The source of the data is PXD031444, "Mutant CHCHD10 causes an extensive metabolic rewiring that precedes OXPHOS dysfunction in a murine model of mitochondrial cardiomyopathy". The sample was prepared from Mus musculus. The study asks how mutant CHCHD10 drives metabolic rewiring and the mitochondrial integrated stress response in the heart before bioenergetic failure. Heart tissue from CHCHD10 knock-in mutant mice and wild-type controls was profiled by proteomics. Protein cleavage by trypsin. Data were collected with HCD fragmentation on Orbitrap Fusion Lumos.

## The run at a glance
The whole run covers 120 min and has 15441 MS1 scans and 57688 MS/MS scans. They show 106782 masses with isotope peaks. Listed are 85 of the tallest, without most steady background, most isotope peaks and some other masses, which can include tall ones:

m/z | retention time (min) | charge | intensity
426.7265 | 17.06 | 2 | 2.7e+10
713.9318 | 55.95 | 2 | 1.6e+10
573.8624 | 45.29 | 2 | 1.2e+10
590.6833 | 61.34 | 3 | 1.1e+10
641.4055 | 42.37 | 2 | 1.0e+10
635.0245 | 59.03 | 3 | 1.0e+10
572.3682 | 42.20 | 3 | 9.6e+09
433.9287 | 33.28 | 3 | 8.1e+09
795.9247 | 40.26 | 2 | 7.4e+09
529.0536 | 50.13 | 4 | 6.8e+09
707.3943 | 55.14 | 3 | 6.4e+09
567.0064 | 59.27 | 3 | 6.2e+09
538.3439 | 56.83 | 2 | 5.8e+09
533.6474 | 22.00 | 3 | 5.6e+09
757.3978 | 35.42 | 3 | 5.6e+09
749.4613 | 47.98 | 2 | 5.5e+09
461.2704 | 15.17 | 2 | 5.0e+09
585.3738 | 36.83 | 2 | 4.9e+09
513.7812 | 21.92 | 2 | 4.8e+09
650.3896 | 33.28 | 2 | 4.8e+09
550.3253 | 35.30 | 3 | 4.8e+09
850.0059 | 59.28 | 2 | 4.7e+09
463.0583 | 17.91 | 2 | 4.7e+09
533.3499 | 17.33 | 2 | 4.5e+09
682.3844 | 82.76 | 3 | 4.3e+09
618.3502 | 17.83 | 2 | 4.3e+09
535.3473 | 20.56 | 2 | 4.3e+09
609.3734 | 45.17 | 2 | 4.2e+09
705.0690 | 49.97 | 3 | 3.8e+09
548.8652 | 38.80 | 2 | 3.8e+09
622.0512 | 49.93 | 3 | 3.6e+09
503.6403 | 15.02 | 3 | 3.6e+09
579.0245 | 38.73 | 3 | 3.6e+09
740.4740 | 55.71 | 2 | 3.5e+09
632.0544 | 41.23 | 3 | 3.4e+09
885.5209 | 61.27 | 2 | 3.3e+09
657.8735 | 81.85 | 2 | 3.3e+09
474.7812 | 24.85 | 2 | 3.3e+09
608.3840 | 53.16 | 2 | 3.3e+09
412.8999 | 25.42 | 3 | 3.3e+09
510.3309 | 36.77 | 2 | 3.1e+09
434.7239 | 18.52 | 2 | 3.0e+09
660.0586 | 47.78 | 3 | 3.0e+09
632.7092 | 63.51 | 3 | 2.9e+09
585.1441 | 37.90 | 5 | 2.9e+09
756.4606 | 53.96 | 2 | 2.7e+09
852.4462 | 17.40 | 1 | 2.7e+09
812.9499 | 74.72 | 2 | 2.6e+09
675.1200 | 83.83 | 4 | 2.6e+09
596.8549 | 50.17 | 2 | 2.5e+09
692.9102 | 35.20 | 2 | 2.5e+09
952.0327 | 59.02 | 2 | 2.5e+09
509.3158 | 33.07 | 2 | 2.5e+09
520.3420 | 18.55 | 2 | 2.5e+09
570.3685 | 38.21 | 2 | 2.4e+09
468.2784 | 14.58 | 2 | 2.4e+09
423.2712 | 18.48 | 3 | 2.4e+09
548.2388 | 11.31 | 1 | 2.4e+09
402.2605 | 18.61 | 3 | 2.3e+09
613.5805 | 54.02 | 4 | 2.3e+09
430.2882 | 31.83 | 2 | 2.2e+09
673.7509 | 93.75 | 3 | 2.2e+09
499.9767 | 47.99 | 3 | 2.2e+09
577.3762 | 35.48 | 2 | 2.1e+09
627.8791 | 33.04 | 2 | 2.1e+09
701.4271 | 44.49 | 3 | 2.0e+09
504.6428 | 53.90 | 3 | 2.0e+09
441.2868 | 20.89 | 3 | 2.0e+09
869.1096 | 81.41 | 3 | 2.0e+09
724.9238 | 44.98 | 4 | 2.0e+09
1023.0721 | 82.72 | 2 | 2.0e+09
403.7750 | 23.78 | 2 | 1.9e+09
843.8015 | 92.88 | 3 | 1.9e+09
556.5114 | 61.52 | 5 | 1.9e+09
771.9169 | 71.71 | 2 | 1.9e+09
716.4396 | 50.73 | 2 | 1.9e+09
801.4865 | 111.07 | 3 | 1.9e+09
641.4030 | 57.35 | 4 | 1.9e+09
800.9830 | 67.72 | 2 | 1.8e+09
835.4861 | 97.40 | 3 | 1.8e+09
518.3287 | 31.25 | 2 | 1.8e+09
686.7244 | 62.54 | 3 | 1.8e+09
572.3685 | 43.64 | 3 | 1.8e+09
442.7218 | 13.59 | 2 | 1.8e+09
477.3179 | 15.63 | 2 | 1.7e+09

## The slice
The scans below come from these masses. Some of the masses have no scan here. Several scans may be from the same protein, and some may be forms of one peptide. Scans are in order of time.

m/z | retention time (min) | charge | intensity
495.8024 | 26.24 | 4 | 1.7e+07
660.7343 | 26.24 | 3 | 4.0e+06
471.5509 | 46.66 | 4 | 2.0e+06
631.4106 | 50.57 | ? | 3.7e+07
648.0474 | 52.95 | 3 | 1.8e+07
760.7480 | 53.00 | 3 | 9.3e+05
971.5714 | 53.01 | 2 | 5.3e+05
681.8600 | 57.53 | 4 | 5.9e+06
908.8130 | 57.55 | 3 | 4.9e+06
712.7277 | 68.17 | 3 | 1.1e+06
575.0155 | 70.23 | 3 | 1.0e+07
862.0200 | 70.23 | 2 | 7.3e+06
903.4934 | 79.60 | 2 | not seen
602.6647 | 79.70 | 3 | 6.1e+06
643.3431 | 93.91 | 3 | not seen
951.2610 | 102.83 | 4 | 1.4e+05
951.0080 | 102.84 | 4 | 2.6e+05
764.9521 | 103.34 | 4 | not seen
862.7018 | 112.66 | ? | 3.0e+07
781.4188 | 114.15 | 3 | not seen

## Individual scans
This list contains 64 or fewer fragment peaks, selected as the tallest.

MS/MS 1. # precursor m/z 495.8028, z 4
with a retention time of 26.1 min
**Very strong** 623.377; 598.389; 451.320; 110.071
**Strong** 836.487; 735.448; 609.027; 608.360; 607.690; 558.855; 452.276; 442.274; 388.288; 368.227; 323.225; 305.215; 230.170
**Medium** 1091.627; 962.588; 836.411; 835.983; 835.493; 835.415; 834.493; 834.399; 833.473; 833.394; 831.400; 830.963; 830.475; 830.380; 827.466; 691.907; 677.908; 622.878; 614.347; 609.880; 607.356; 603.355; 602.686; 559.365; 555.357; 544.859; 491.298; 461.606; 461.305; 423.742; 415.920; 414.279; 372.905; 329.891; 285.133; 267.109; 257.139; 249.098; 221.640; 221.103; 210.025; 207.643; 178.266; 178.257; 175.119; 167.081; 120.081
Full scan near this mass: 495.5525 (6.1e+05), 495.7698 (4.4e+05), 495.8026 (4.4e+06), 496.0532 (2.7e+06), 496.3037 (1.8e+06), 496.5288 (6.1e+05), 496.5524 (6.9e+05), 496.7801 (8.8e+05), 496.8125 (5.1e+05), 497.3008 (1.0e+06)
Ion assignments:
m/z 451.32: y1 +K[+304.2071]
m/z 598.39: y2 +F
m/z 735.45: y3 +H
m/z 368.23: y3++
m/z 442.27: b1 +[+304.2071]-H
m/z 221.64: b1++
m/z 555.36: b2 +L
m/z 329.89: b3+++ +K[+304.2071]
m/z 558.86: b4++ +E
m/z 372.91: b4+++
m/z 623.38: b5++ +E
m/z 415.92: b5+++
m/z 691.91: b6++ +H
m/z 461.61: b6+++
m/z 423.74: y4-H2O++
m/z 414.28: a1
m/z 491.30: prec-H2O++++
m/z 249.10: int(EH-H2O)
m/z 257.14: int(HF-CO)
m/z 267.11: int(EH)
m/z 285.13: int(HF)
m/z 110.07: Imm-H
m/z 120.08: Imm-F
m/z 305.22: intact tag
Sequence: [+304.2071]-HLK[+304.2071]EEHFK[+304.2071] - firm, 99%

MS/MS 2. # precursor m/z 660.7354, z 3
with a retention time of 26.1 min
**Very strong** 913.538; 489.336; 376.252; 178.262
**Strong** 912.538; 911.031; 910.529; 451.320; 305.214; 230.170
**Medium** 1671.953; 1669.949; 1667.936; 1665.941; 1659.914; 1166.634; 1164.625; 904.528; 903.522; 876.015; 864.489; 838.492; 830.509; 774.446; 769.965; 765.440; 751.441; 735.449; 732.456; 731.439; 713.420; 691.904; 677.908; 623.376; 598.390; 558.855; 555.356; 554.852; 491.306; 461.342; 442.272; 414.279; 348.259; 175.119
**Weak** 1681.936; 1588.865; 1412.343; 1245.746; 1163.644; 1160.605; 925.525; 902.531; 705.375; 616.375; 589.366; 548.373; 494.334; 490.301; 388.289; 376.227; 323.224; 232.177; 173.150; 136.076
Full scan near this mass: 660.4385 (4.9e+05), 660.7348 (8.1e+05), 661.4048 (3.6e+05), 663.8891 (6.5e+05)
The same neutral mass as scan 1, in a different charge state and at about the same time. Shared peaks include scan 1's b1, b2, b4++, b5++, b6++, y1, y2 and y3.
Ion assignments:
m/z 451.32: y1 +K[+304.2071]
m/z 598.39: y2 +F
m/z 735.45: y3 +H
m/z 864.49: y4 +E
m/z 713.42: y6++ +K[+304.2071]E
m/z 769.97: y7++ +L
m/z 442.27: b1 +[+304.2071]-H
m/z 555.36: b2 +L
m/z 494.33: b3++ +K[+304.2071]
m/z 558.86: b4++ +E
m/z 1245.75: b5 +E
m/z 623.38: b5++
m/z 691.90: b6++ +H
m/z 765.44: b7++ +F
m/z 414.28: a1
m/z 305.21: intact tag
Sequence: [+304.2071]-HLK[+304.2071]EEHFK[+304.2071] - firm, 99%

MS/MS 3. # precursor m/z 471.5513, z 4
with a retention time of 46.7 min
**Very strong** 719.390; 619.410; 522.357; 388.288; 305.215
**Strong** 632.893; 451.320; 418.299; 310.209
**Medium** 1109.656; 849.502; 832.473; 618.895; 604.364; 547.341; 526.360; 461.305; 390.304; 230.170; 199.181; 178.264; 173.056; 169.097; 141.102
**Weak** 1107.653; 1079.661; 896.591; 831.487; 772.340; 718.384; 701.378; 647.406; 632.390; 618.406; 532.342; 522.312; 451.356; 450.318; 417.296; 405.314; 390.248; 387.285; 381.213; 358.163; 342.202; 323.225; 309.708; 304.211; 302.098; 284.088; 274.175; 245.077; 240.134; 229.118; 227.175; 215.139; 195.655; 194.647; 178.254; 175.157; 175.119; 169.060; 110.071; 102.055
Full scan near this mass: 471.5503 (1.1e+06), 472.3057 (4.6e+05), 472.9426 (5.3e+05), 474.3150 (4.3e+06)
Ion assignments:
m/z 451.32: y1 +K[+304.2071]
m/z 522.36: y2 +A
m/z 619.41: y3 +P
m/z 310.21: y3++
m/z 526.36: y4++ +K[+304.2071]
m/z 618.41: y6++ +PS
m/z 832.47: b5
m/z 632.89: b6++ +K[+304.2071]
m/z 102.06: Imm-E
m/z 305.22: intact tag
Sequence: [+304.2071]-ETLPSK[+304.2071]PAK[+304.2071] - fair, 65%; else [+304.2071]-ELTPSK[+304.2071]PAK[+304.2071] - speculative, 10%

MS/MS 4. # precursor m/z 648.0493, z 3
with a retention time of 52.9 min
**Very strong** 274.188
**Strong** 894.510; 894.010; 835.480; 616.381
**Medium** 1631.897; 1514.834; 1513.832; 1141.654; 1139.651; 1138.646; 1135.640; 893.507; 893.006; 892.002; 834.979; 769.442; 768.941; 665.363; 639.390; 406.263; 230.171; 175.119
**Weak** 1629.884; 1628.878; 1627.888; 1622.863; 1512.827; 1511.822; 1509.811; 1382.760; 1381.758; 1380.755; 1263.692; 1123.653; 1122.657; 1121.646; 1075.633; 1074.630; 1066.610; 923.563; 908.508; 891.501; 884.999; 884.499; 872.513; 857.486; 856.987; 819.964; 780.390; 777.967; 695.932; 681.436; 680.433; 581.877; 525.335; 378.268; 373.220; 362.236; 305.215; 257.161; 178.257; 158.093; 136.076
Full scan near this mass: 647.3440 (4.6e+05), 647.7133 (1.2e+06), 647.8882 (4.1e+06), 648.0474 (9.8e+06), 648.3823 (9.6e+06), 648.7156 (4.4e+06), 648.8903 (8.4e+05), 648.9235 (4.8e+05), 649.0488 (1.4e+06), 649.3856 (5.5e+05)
Ion assignments:
m/z 175.12: y1 +R
m/z 274.19: y2 +V
m/z 665.36: y5 +LYD
m/z 780.39: y6 +D
m/z 768.94: y10++
m/z 406.26: b1 +[+304.2071]-T
m/z 525.34: b4++ +PNK[+304.2071]
m/z 581.88: b5++ +I
m/z 639.39: b6++ +D
m/z 695.93: b7++ +L
m/z 834.98: b9++ +YD
m/z 158.09: y1-NH3
m/z 257.16: y2-NH3
m/z 378.27: a1
m/z 872.51: int(PNK[+304.2071]ID)
m/z 136.08: Imm-Y
m/z 305.22: intact tag
m/z 769.44: y10++ isotope
m/z 835.48: b9++ isotope
Sequence: [+304.2071]-TPNK[+304.2071]IDLYDVR - firm, 99%

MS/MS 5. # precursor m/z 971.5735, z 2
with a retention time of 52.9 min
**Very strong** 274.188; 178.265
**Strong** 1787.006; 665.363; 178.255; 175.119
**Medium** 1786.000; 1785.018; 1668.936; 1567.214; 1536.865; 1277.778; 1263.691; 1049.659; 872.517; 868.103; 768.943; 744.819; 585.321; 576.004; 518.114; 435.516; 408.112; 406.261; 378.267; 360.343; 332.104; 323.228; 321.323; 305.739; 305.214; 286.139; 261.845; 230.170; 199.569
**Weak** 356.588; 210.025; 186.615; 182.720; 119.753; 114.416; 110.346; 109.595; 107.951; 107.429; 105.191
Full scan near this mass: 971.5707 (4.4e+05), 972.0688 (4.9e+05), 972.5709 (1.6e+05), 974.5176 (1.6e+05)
The same neutral mass as scan 4, in a different charge state and at about the same time. Recurring here: scan 4's b1, y1, y2, y5 and y10++.
Ion assignments:
m/z 175.12: y1 +R
m/z 274.19: y2 +V
m/z 665.36: y5 +LYD
m/z 1536.87: y10
m/z 768.94: y10++
m/z 406.26: b1 +[+304.2071]-T
m/z 1049.66: b4 +PNK[+304.2071]
m/z 1277.78: b6 +ID
m/z 1668.94: b9 +LYD
m/z 378.27: a1
m/z 872.52: int(PNK[+304.2071]ID)
m/z 305.21: intact tag
Sequence: [+304.2071]-TPNK[+304.2071]IDLYDVR - good, 90%

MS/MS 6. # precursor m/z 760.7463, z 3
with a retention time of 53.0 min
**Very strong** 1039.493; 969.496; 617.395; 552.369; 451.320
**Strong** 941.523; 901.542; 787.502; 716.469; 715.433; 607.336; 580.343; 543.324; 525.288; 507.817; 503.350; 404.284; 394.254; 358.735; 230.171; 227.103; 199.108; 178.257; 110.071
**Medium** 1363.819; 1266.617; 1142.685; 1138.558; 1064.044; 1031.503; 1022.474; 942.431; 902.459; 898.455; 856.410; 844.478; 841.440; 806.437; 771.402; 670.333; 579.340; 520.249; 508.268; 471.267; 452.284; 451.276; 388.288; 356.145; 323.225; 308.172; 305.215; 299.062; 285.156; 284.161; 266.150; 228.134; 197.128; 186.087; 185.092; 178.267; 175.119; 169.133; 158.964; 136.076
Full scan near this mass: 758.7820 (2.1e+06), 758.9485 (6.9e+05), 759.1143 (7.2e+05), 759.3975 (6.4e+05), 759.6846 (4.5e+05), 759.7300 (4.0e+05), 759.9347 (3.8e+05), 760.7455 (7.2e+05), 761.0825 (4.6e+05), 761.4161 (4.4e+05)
Ion assignments:
m/z 175.12: y1 +R
m/z 525.29: y4 +NVH
m/z 942.43: y8
m/z 1039.49: y9 +P
m/z 520.25: y9++
m/z 1138.56: y10 +V
m/z 1266.62: y12 +GA
m/z 404.28: b1 +[+304.2071]-V
m/z 503.35: b2 +V
m/z 617.40: b3 +N
m/z 716.47: b4 +V
m/z 787.50: b5 +A
m/z 901.54: b6 +N
m/z 1142.69: b9 +LGA
m/z 508.27: y4-NH3
m/z 1022.47: y9-NH3
m/z 228.13: int(GAV)
m/z 266.15: int(VPS-H2O)
m/z 284.16: int(VPS)
m/z 285.16: int(NVA)
m/z 110.07: Imm-H
m/z 305.22: intact tag
Sequence: [+304.2071]-VVNVANLGAVPSSQDNVHR - good, 90%

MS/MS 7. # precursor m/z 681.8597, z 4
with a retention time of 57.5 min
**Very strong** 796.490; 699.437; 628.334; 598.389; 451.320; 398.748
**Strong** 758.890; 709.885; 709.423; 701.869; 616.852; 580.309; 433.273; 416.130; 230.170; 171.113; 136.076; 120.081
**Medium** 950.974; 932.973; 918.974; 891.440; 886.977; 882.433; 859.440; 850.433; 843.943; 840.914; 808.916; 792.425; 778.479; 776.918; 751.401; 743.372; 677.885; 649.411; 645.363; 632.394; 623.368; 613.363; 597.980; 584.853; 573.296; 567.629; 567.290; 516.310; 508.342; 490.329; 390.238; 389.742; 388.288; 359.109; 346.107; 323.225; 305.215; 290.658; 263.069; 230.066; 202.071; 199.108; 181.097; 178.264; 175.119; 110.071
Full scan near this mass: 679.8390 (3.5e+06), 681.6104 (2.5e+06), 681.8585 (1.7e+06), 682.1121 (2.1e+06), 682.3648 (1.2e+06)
Ion assignments:
m/z 451.32: y1 +K[+304.2071]
m/z 598.39: y2 +F
m/z 699.44: y3 +T
m/z 796.49: y4 +P
m/z 398.75: y4++
m/z 433.27: b1 +[+304.2071]-Q
m/z 580.31: b2 +M[+15.9949]
m/z 743.37: b3 +Y
m/z 616.85: b5++ +GK[+304.2071]
m/z 645.36: b6++ +G
m/z 709.89: b7++ +E
m/z 840.91: b9++ +M[+15.9949]D
m/z 891.44: b10++ +T
m/z 778.48: y4-H2O
m/z 389.74: y4-H2O++
m/z 390.24: y4-NH3++
m/z 516.31: b2-CH4SO
m/z 882.43: b10-H2O++
m/z 171.11: int(PT-CO)
m/z 181.10: int(PT-H2O)
m/z 199.11: int(PT)
m/z 263.07: int(M[+15.9949]D)
m/z 490.33: int(GK[+304.2071])
m/z 120.08: Imm-F
m/z 136.08: Imm-Y
m/z 305.22: intact tag
Sequence: [+304.2071]-QM[+15.9949]YGK[+304.2071]GEM[+15.9949]DTFPTFK[+304.2071] - firm, 99%

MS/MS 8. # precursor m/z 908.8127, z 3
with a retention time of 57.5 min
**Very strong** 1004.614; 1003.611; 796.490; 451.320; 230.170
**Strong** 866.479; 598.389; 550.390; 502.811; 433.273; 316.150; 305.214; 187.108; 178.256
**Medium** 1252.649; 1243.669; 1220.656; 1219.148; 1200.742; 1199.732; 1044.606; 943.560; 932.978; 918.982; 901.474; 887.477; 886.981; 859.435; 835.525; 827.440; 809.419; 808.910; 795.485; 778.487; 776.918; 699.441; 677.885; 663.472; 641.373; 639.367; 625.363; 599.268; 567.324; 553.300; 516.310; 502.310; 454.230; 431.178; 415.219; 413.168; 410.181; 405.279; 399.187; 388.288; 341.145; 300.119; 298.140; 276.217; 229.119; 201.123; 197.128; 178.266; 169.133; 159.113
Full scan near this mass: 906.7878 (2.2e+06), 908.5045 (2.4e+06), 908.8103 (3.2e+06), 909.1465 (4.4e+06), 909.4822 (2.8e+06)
The same neutral mass as scan 7, at another charge and at about the same time. The peaks in common include scan 7's b1, y1, y2, y3 and y4.
Ion assignments:
m/z 451.32: y1 +K[+304.2071]
m/z 598.39: y2 +F
m/z 699.44: y3 +T
m/z 796.49: y4 +P
m/z 943.56: y5 +F
m/z 1044.61: y6 +T
m/z 433.27: b1 +[+304.2071]-Q
m/z 516.31: b2-CH4SO
m/z 405.28: a1
m/z 887.48: prec-CH4SO+++
m/z 305.21: intact tag
Sequence: [+304.2071]-QM[+15.9949]YGK[+304.2071]GEM[+15.9949]DTFPTFK[+304.2071] - firm, 99%

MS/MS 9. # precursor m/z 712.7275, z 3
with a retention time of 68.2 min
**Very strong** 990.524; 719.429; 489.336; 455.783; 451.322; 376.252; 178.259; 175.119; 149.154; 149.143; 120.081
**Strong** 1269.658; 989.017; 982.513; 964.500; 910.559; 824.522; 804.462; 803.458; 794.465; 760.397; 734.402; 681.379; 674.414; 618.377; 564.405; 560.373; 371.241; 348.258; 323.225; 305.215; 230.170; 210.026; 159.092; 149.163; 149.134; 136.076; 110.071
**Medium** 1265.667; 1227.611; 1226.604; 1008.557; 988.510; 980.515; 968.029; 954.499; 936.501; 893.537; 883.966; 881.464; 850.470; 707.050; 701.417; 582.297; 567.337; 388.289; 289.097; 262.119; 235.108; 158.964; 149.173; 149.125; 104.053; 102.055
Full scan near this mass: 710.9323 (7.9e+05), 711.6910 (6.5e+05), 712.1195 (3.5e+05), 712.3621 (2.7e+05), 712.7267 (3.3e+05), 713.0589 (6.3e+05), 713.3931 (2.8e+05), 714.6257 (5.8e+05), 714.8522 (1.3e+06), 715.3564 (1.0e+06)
Ion assignments:
m/z 175.12: y1 +R
m/z 371.24: y3 +PV
m/z 910.56: y8
m/z 455.78: y8++
m/z 376.25: b1 +[+304.2071]-A
m/z 489.34: b2 +L
m/z 618.38: b3 +E
m/z 719.43: b4 +T
m/z 850.47: b5 +M
m/z 1226.60: b8 +NFD
m/z 567.34: y5-NH3
m/z 681.38: y6-NH3
m/z 794.47: y7-NH3
m/z 893.54: y8-NH3
m/z 1008.56: y9-NH3
m/z 701.42: b4-H2O
m/z 348.26: a1
m/z 707.05: prec-NH3+++
m/z 102.06: Imm-E
m/z 104.05: Imm-M
m/z 120.08: Imm-F
m/z 305.22: intact tag
m/z 1227.61: b8 isotope
Sequence: [+304.2071]-ALETMNFDVINGRPVR - firm, 99%

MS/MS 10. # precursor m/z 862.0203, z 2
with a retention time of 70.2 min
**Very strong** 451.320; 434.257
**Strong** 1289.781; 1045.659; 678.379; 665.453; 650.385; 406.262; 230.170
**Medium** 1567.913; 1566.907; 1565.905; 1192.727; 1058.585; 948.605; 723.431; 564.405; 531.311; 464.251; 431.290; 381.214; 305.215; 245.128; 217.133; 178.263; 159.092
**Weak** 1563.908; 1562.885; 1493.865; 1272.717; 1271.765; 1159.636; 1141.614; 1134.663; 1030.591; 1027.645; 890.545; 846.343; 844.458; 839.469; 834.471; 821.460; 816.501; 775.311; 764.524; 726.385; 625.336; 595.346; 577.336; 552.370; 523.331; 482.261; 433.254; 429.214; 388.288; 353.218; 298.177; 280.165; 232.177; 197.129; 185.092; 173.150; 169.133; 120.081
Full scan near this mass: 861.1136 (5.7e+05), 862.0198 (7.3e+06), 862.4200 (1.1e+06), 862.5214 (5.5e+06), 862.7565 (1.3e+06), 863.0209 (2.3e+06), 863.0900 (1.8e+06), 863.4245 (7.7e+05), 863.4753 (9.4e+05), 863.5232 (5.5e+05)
Ion assignments:
m/z 451.32: y1 +K[+304.2071]
m/z 564.41: y2 +I
m/z 665.45: y3 +T
m/z 764.52: y4 +V
m/z 431.29: y5++ +P
m/z 948.61: y6 +S
m/z 1045.66: y7 +P
m/z 523.33: y7++
m/z 1192.73: y8 +F
m/z 1289.78: y9 +P
m/z 434.26: b1 +[+304.2071]-E
m/z 531.31: b2 +P
m/z 678.38: b3 +F
m/z 1058.59: b7
m/z 1159.64: b8 +T
m/z 1272.72: b9 +I
m/z 1027.65: y7-H2O
m/z 1271.77: y9-H2O
m/z 844.46: b5-H2O
m/z 1141.61: b8-H2O
m/z 406.26: a1
m/z 650.39: a3
m/z 1030.59: a7
m/z 169.13: int(PV-CO)
m/z 185.09: int(PS)
m/z 197.13: int(PV)
m/z 217.13: int(PF-CO)
m/z 245.13: int(PF)
m/z 280.17: int(PVT-H2O)
m/z 298.18: int(PVT)
m/z 381.21: int(PSPV)
m/z 429.21: int(PFPS)
m/z 482.26: int(PSPVT)
m/z 595.35: int(PSPVTI)
m/z 625.34: int(PFPSPV)
m/z 120.08: Imm-F
m/z 305.22: intact tag
Sequence: [+304.2071]-EPFPSPVTIK[+304.2071] - firm, 99%

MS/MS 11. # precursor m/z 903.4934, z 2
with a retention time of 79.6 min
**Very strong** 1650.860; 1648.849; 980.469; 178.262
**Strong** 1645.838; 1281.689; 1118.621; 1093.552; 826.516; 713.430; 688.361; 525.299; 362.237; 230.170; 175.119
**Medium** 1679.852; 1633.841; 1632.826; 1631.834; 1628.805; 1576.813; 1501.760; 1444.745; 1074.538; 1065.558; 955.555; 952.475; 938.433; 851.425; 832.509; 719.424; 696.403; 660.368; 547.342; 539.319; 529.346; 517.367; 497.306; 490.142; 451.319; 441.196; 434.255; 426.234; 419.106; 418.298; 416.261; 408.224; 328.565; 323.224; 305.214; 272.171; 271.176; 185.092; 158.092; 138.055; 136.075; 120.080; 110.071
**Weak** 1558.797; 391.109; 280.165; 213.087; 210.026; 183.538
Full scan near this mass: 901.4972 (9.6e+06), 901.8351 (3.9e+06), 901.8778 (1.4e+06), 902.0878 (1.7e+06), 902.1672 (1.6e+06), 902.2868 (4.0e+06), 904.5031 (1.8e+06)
Ion assignments:
m/z 175.12: y1 +R
m/z 416.26: y4 +GAI
m/z 529.35: y5 +I
m/z 713.43: y7 +PS
m/z 826.52: y8 +I
m/z 955.56: y9 +E
m/z 1118.62: y10 +Y
m/z 1281.69: y11 +Y
m/z 1444.75: y12 +Y
m/z 362.24: b1 +[+304.2071]-G
m/z 525.30: b2 +Y
m/z 688.36: b3 +Y
m/z 851.43: b4 +Y
m/z 980.47: b5 +E
m/z 1093.55: b6 +I
m/z 158.09: y1-NH3
m/z 271.18: y2-NH3
m/z 696.40: y7-NH3
m/z 497.31: a2
m/z 660.37: a3
m/z 952.48: a5
m/z 1065.56: a6
m/z 185.09: int(PS)
m/z 426.23: int(PSIGA)
m/z 539.32: int(PSIGAI)
m/z 136.08: Imm-Y
m/z 305.21: intact tag
Sequence: [+304.2071]-GYYYEIPSIGAIR - firm, 99%

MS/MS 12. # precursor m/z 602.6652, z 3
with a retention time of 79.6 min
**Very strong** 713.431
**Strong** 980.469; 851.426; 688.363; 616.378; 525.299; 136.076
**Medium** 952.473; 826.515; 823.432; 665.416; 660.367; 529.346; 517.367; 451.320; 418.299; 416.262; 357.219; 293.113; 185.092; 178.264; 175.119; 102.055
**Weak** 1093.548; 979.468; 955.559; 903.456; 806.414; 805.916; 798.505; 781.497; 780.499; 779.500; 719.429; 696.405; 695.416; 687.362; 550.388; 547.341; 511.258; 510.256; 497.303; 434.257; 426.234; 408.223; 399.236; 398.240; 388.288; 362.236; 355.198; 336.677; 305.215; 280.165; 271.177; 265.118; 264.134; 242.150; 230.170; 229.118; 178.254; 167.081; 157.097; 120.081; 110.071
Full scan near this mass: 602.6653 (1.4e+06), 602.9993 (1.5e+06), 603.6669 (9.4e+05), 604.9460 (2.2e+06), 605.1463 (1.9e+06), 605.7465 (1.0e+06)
Same neutral mass as scan 11, in a different charge state and at about the same time. Shared peaks include scan 11's b5, b6, y1, y4, y5, y7, y8 and y9.
Ion assignments:
m/z 175.12: y1 +R
m/z 416.26: y4 +GAI
m/z 529.35: y5 +I
m/z 616.38: y6 +S
m/z 713.43: y7 +P
m/z 357.22: y7++
m/z 826.52: y8 +I
m/z 955.56: y9 +E
m/z 362.24: b1 +[+304.2071]-G
m/z 525.30: b2 +Y
m/z 688.36: b3 +Y
m/z 851.43: b4 +Y
m/z 980.47: b5 +E
m/z 1093.55: b6 +I
m/z 271.18: y2-NH3
m/z 399.24: y4-NH3
m/z 695.42: y7-H2O
m/z 696.41: y7-NH3
m/z 497.30: a2
m/z 660.37: a3
m/z 823.43: a4
m/z 952.47: a5
m/z 157.10: int(PS-CO)
m/z 167.08: int(PS-H2O)
m/z 185.09: int(PS)
m/z 242.15: int(IGA)
m/z 265.12: int(YE-CO)
m/z 293.11: int(YE)
m/z 355.20: int(PSIG)
m/z 426.23: int(PSIGA)
m/z 102.06: Imm-E
m/z 136.08: Imm-Y
m/z 305.22: intact tag
Sequence: [+304.2071]-GYYYEIPSIGAIR - firm, 99%

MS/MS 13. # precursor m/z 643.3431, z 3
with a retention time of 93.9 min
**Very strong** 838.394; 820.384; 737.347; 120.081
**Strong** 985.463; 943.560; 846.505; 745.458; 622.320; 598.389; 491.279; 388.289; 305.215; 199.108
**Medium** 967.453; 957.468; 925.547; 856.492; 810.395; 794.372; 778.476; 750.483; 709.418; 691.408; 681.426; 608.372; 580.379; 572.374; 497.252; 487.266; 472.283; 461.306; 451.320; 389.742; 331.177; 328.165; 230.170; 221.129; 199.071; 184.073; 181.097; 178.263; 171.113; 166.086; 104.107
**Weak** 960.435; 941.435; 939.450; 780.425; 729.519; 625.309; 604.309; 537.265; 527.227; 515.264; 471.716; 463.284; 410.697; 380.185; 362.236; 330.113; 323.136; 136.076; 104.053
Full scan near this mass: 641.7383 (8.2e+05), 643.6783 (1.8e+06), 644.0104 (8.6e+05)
Ion assignments:
m/z 166.09: y1 +F
m/z 598.39: y2 +K[+304.2071]
m/z 745.46: y3 +F
m/z 846.51: y4 +T
m/z 943.56: y5 +P
m/z 472.28: y5++
m/z 362.24: b1 +[+304.2071]-G
m/z 491.28: b2 +E
m/z 622.32: b3 +M
m/z 737.35: b4 +D
m/z 838.39: b5 +T
m/z 985.46: b6 +F
m/z 580.38: y2-H2O
m/z 925.55: y5-H2O
m/z 604.31: b3-H2O
m/z 820.38: b5-H2O
m/z 967.45: b6-H2O
m/z 463.28: a2
m/z 810.40: a5
m/z 957.47: a6
m/z 171.11: int(PT-CO)
m/z 181.10: int(PT-H2O)
m/z 199.11: int(PT)
m/z 681.43: int(TFK[+304.2071])
m/z 778.48: int(PTFK[+304.2071])
m/z 104.05: Imm-M
m/z 120.08: Imm-F
m/z 305.22: intact tag
Sequence: [+304.2071]-GEMDTFPTFK[+304.2071]F - firm, 99%

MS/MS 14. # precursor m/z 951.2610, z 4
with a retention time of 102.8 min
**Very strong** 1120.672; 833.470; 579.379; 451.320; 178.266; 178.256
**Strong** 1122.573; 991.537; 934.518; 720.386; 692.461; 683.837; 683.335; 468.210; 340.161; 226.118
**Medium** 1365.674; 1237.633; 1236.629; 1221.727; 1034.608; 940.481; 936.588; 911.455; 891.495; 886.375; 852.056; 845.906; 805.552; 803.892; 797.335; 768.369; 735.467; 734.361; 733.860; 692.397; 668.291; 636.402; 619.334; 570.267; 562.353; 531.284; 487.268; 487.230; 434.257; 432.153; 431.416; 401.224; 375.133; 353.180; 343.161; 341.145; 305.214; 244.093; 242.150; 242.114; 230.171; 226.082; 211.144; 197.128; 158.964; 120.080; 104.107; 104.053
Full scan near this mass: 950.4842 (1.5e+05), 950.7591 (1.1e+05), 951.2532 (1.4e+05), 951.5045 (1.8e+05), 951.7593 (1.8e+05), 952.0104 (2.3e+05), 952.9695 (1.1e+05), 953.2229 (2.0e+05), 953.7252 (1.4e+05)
Ion assignments:
m/z 451.32: y1 +K[+304.2071]
m/z 579.38: y2 +Q
m/z 692.46: y3 +L
m/z 805.55: y4 +I
m/z 936.59: y5 +M
m/z 1120.67: y7 +PS
m/z 1221.73: y8 +T
m/z 434.26: b1 +[+304.2071]-E
m/z 619.33: b3 +QG
m/z 720.39: b4 +T
m/z 833.47: b5 +L
m/z 934.52: b6 +T
m/z 991.54: b7 +G
m/z 1122.57: b8 +M
m/z 1236.63: b9 +N
m/z 1365.67: b10 +E
m/z 562.35: y2-NH3
m/z 226.08: int(NE-H2O)
m/z 226.12: int(PQ)
m/z 242.15: int(LQ)
m/z 244.09: int(NE)
m/z 340.16: int(PQN)
m/z 375.13: int(MNE)
m/z 432.15: int(GMNE)
m/z 487.23: int(PQNF)
m/z 104.05: Imm-M
m/z 120.08: Imm-F
m/z 305.21: intact tag
m/z 1237.63: b9 isotope
Sequence: [+304.2071]-EQGTLTGMNETSATLIAAPQNFTPSMILQK[+304.2071] with an M+1 precursor - good, 95%

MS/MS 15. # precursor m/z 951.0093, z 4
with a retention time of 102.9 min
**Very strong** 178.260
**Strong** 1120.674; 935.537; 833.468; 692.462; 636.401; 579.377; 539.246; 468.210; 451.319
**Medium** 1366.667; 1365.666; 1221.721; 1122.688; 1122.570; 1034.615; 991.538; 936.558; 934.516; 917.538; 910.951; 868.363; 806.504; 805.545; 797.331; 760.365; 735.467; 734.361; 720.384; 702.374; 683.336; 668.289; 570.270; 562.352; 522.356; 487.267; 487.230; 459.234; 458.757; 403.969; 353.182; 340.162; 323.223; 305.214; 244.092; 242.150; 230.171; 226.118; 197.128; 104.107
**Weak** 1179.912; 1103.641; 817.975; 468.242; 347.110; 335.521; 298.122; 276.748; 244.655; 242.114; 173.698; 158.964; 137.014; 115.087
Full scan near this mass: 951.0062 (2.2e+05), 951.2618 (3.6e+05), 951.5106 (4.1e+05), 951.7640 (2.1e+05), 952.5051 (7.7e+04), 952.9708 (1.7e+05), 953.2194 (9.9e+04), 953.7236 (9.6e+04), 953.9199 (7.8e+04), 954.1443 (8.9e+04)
Ion assignments:
m/z 451.32: y1 +K[+304.2071]
m/z 579.38: y2 +Q
m/z 692.46: y3 +L
m/z 805.55: y4 +I
m/z 1120.67: y7 +PSM
m/z 1221.72: y8 +T
m/z 720.38: b4
m/z 833.47: b5 +L
m/z 934.52: b6 +T
m/z 991.54: b7 +G
m/z 1122.57: b8 +M
m/z 1365.67: b10 +NE
m/z 562.35: y2-NH3
m/z 1103.64: y7-NH3
m/z 702.37: b4-H2O
m/z 340.16: int(PQN)
m/z 487.23: int(PQNF)
m/z 305.21: intact tag
m/z 1366.67: b10 isotope
Sequence: [+304.2071]-EQGTLTGMNETSATLIAAPQNFTPSMILQK[+304.2071] - good, 90%

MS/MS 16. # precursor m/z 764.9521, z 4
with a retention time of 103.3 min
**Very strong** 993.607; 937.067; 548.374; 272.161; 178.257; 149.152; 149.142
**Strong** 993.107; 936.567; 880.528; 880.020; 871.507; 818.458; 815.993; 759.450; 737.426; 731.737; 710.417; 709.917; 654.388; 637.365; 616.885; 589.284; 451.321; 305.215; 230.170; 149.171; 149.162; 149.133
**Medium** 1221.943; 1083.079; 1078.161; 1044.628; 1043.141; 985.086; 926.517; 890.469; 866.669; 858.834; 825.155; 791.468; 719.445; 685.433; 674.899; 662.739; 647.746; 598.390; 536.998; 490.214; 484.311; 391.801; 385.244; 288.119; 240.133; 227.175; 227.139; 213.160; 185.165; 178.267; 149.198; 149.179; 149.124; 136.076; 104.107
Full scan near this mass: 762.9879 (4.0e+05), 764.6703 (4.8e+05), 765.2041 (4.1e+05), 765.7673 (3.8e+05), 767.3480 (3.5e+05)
Ion assignments:
m/z 451.32: y1 +K[+304.2071]
m/z 548.37: y2 +P
m/z 685.43: y3 +H
m/z 616.89: y5++ +K[+304.2071]D
m/z 709.92: y7++ +AD
m/z 759.45: y8++ +V
m/z 815.99: y9++ +L
m/z 880.02: y10++ +Q
m/z 936.57: y11++ +L
m/z 993.11: y12++ +L
m/z 1078.16: y14++ +AV
m/z 272.16: b3 +TGI
m/z 385.24: b4 +I
m/z 484.31: b5 +V
m/z 871.51: y10-NH3++
m/z 288.12: int(SEA)
m/z 305.22: intact tag
m/z 710.42: y7++ isotope
m/z 880.53: y10++ isotope
m/z 937.07: y11++ isotope
Sequence: TGIIVTTSEAVLLQLVADK[+304.2071]DHPK[+304.2071] - firm, 99%

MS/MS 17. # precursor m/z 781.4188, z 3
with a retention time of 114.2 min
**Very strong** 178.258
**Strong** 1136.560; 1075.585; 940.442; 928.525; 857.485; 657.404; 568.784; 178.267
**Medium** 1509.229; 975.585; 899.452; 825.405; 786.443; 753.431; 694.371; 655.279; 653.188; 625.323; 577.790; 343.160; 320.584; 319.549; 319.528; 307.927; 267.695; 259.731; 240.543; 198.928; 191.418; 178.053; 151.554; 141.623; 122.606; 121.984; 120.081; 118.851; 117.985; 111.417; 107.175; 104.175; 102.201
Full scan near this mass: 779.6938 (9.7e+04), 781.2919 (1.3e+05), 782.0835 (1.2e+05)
Ion assignments:
m/z 657.40: y6
m/z 786.44: y7 +E
m/z 857.49: y8 +A
m/z 928.53: y9 +A
m/z 1075.59: y10 +F
m/z 694.37: b4
m/z 825.41: b5 +M
m/z 940.44: b6 +D
m/z 1136.56: b8-H2O
m/z 343.16: int(AAEA)
m/z 120.08: Imm-F
Sequence: [+304.2071]-NSSTMDLTLFAAEAIALNR - good, 90%

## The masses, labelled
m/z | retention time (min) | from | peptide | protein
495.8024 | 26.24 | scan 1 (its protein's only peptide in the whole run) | [+304.2071]-HLK[+304.2071]EEHFK[+304.2071] | Cbr4 (rests on one peptide)
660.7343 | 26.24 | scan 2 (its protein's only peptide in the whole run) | [+304.2071]-HLK[+304.2071]EEHFK[+304.2071] | Cbr4 (rests on one peptide)
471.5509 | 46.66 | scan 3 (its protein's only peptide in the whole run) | [+304.2071]-ETLPSK[+304.2071]PAK[+304.2071] (uncertain) | Cdk12, if the peptide is right (rests on one peptide)
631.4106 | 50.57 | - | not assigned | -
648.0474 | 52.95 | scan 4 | [+304.2071]-TPNK[+304.2071]IDLYDVR | Cacna2d1
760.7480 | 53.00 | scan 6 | [+304.2071]-VVNVANLGAVPSSQDNVHR | Ap3b1
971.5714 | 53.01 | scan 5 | [+304.2071]-TPNK[+304.2071]IDLYDVR | Cacna2d1
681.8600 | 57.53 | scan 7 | [+304.2071]-QM[+15.9949]YGK[+304.2071]GEM[+15.9949]DTFPTFK[+304.2071] | Atp5pf
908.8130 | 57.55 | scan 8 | [+304.2071]-QM[+15.9949]YGK[+304.2071]GEM[+15.9949]DTFPTFK[+304.2071] | Atp5pf
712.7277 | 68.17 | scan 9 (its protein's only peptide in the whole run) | [+304.2071]-ALETMNFDVINGRPVR | Pabpc1l2a (rests on one peptide)
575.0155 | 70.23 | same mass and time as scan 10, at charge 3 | [+304.2071]-EPFPSPVTIK[+304.2071] | Cacna2d1
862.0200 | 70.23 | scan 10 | [+304.2071]-EPFPSPVTIK[+304.2071] | Cacna2d1
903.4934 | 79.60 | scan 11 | [+304.2071]-GYYYEIPSIGAIR | Cacna2d1
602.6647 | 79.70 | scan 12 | [+304.2071]-GYYYEIPSIGAIR | Cacna2d1
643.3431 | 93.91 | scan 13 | [+304.2071]-GEMDTFPTFK[+304.2071]F | Atp5pf
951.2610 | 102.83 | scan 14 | [+304.2071]-EQGTLTGMNETSATLIAAPQNFTPSMILQK[+304.2071] with an M+1 precursor | Ap3b1
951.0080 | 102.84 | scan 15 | [+304.2071]-EQGTLTGMNETSATLIAAPQNFTPSMILQK[+304.2071] | Ap3b1
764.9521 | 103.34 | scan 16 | TGIIVTTSEAVLLQLVADK[+304.2071]DHPK[+304.2071] | Isoc1
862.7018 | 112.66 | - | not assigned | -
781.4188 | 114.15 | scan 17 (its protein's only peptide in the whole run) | [+304.2071]-NSSTMDLTLFAAEAIALNR | Mknk1 (rests on one peptide)

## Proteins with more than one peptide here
- Scans 4, 5, 10, 11 and 12: 3 peptides of Voltage-dependent calcium channel subunit alpha-2/delta-1 (Cacna2d1, O08532). These scans cover residues 25-34, 229-239 and 408-420 of its 1103 residues.
- Scans 6, 14 and 15: 2 peptides of AP-3 complex subunit beta-1 (Ap3b1, Q9Z1T1). These scans cover residues 1007-1055 of its 1105 residues.
- Scans 7, 8 and 13: 2 peptides of ATP synthase peripheral stalk subunit F6, mitochondrial (Atp5pf, P97450). These scans cover residues 80-95 of its 108 residues.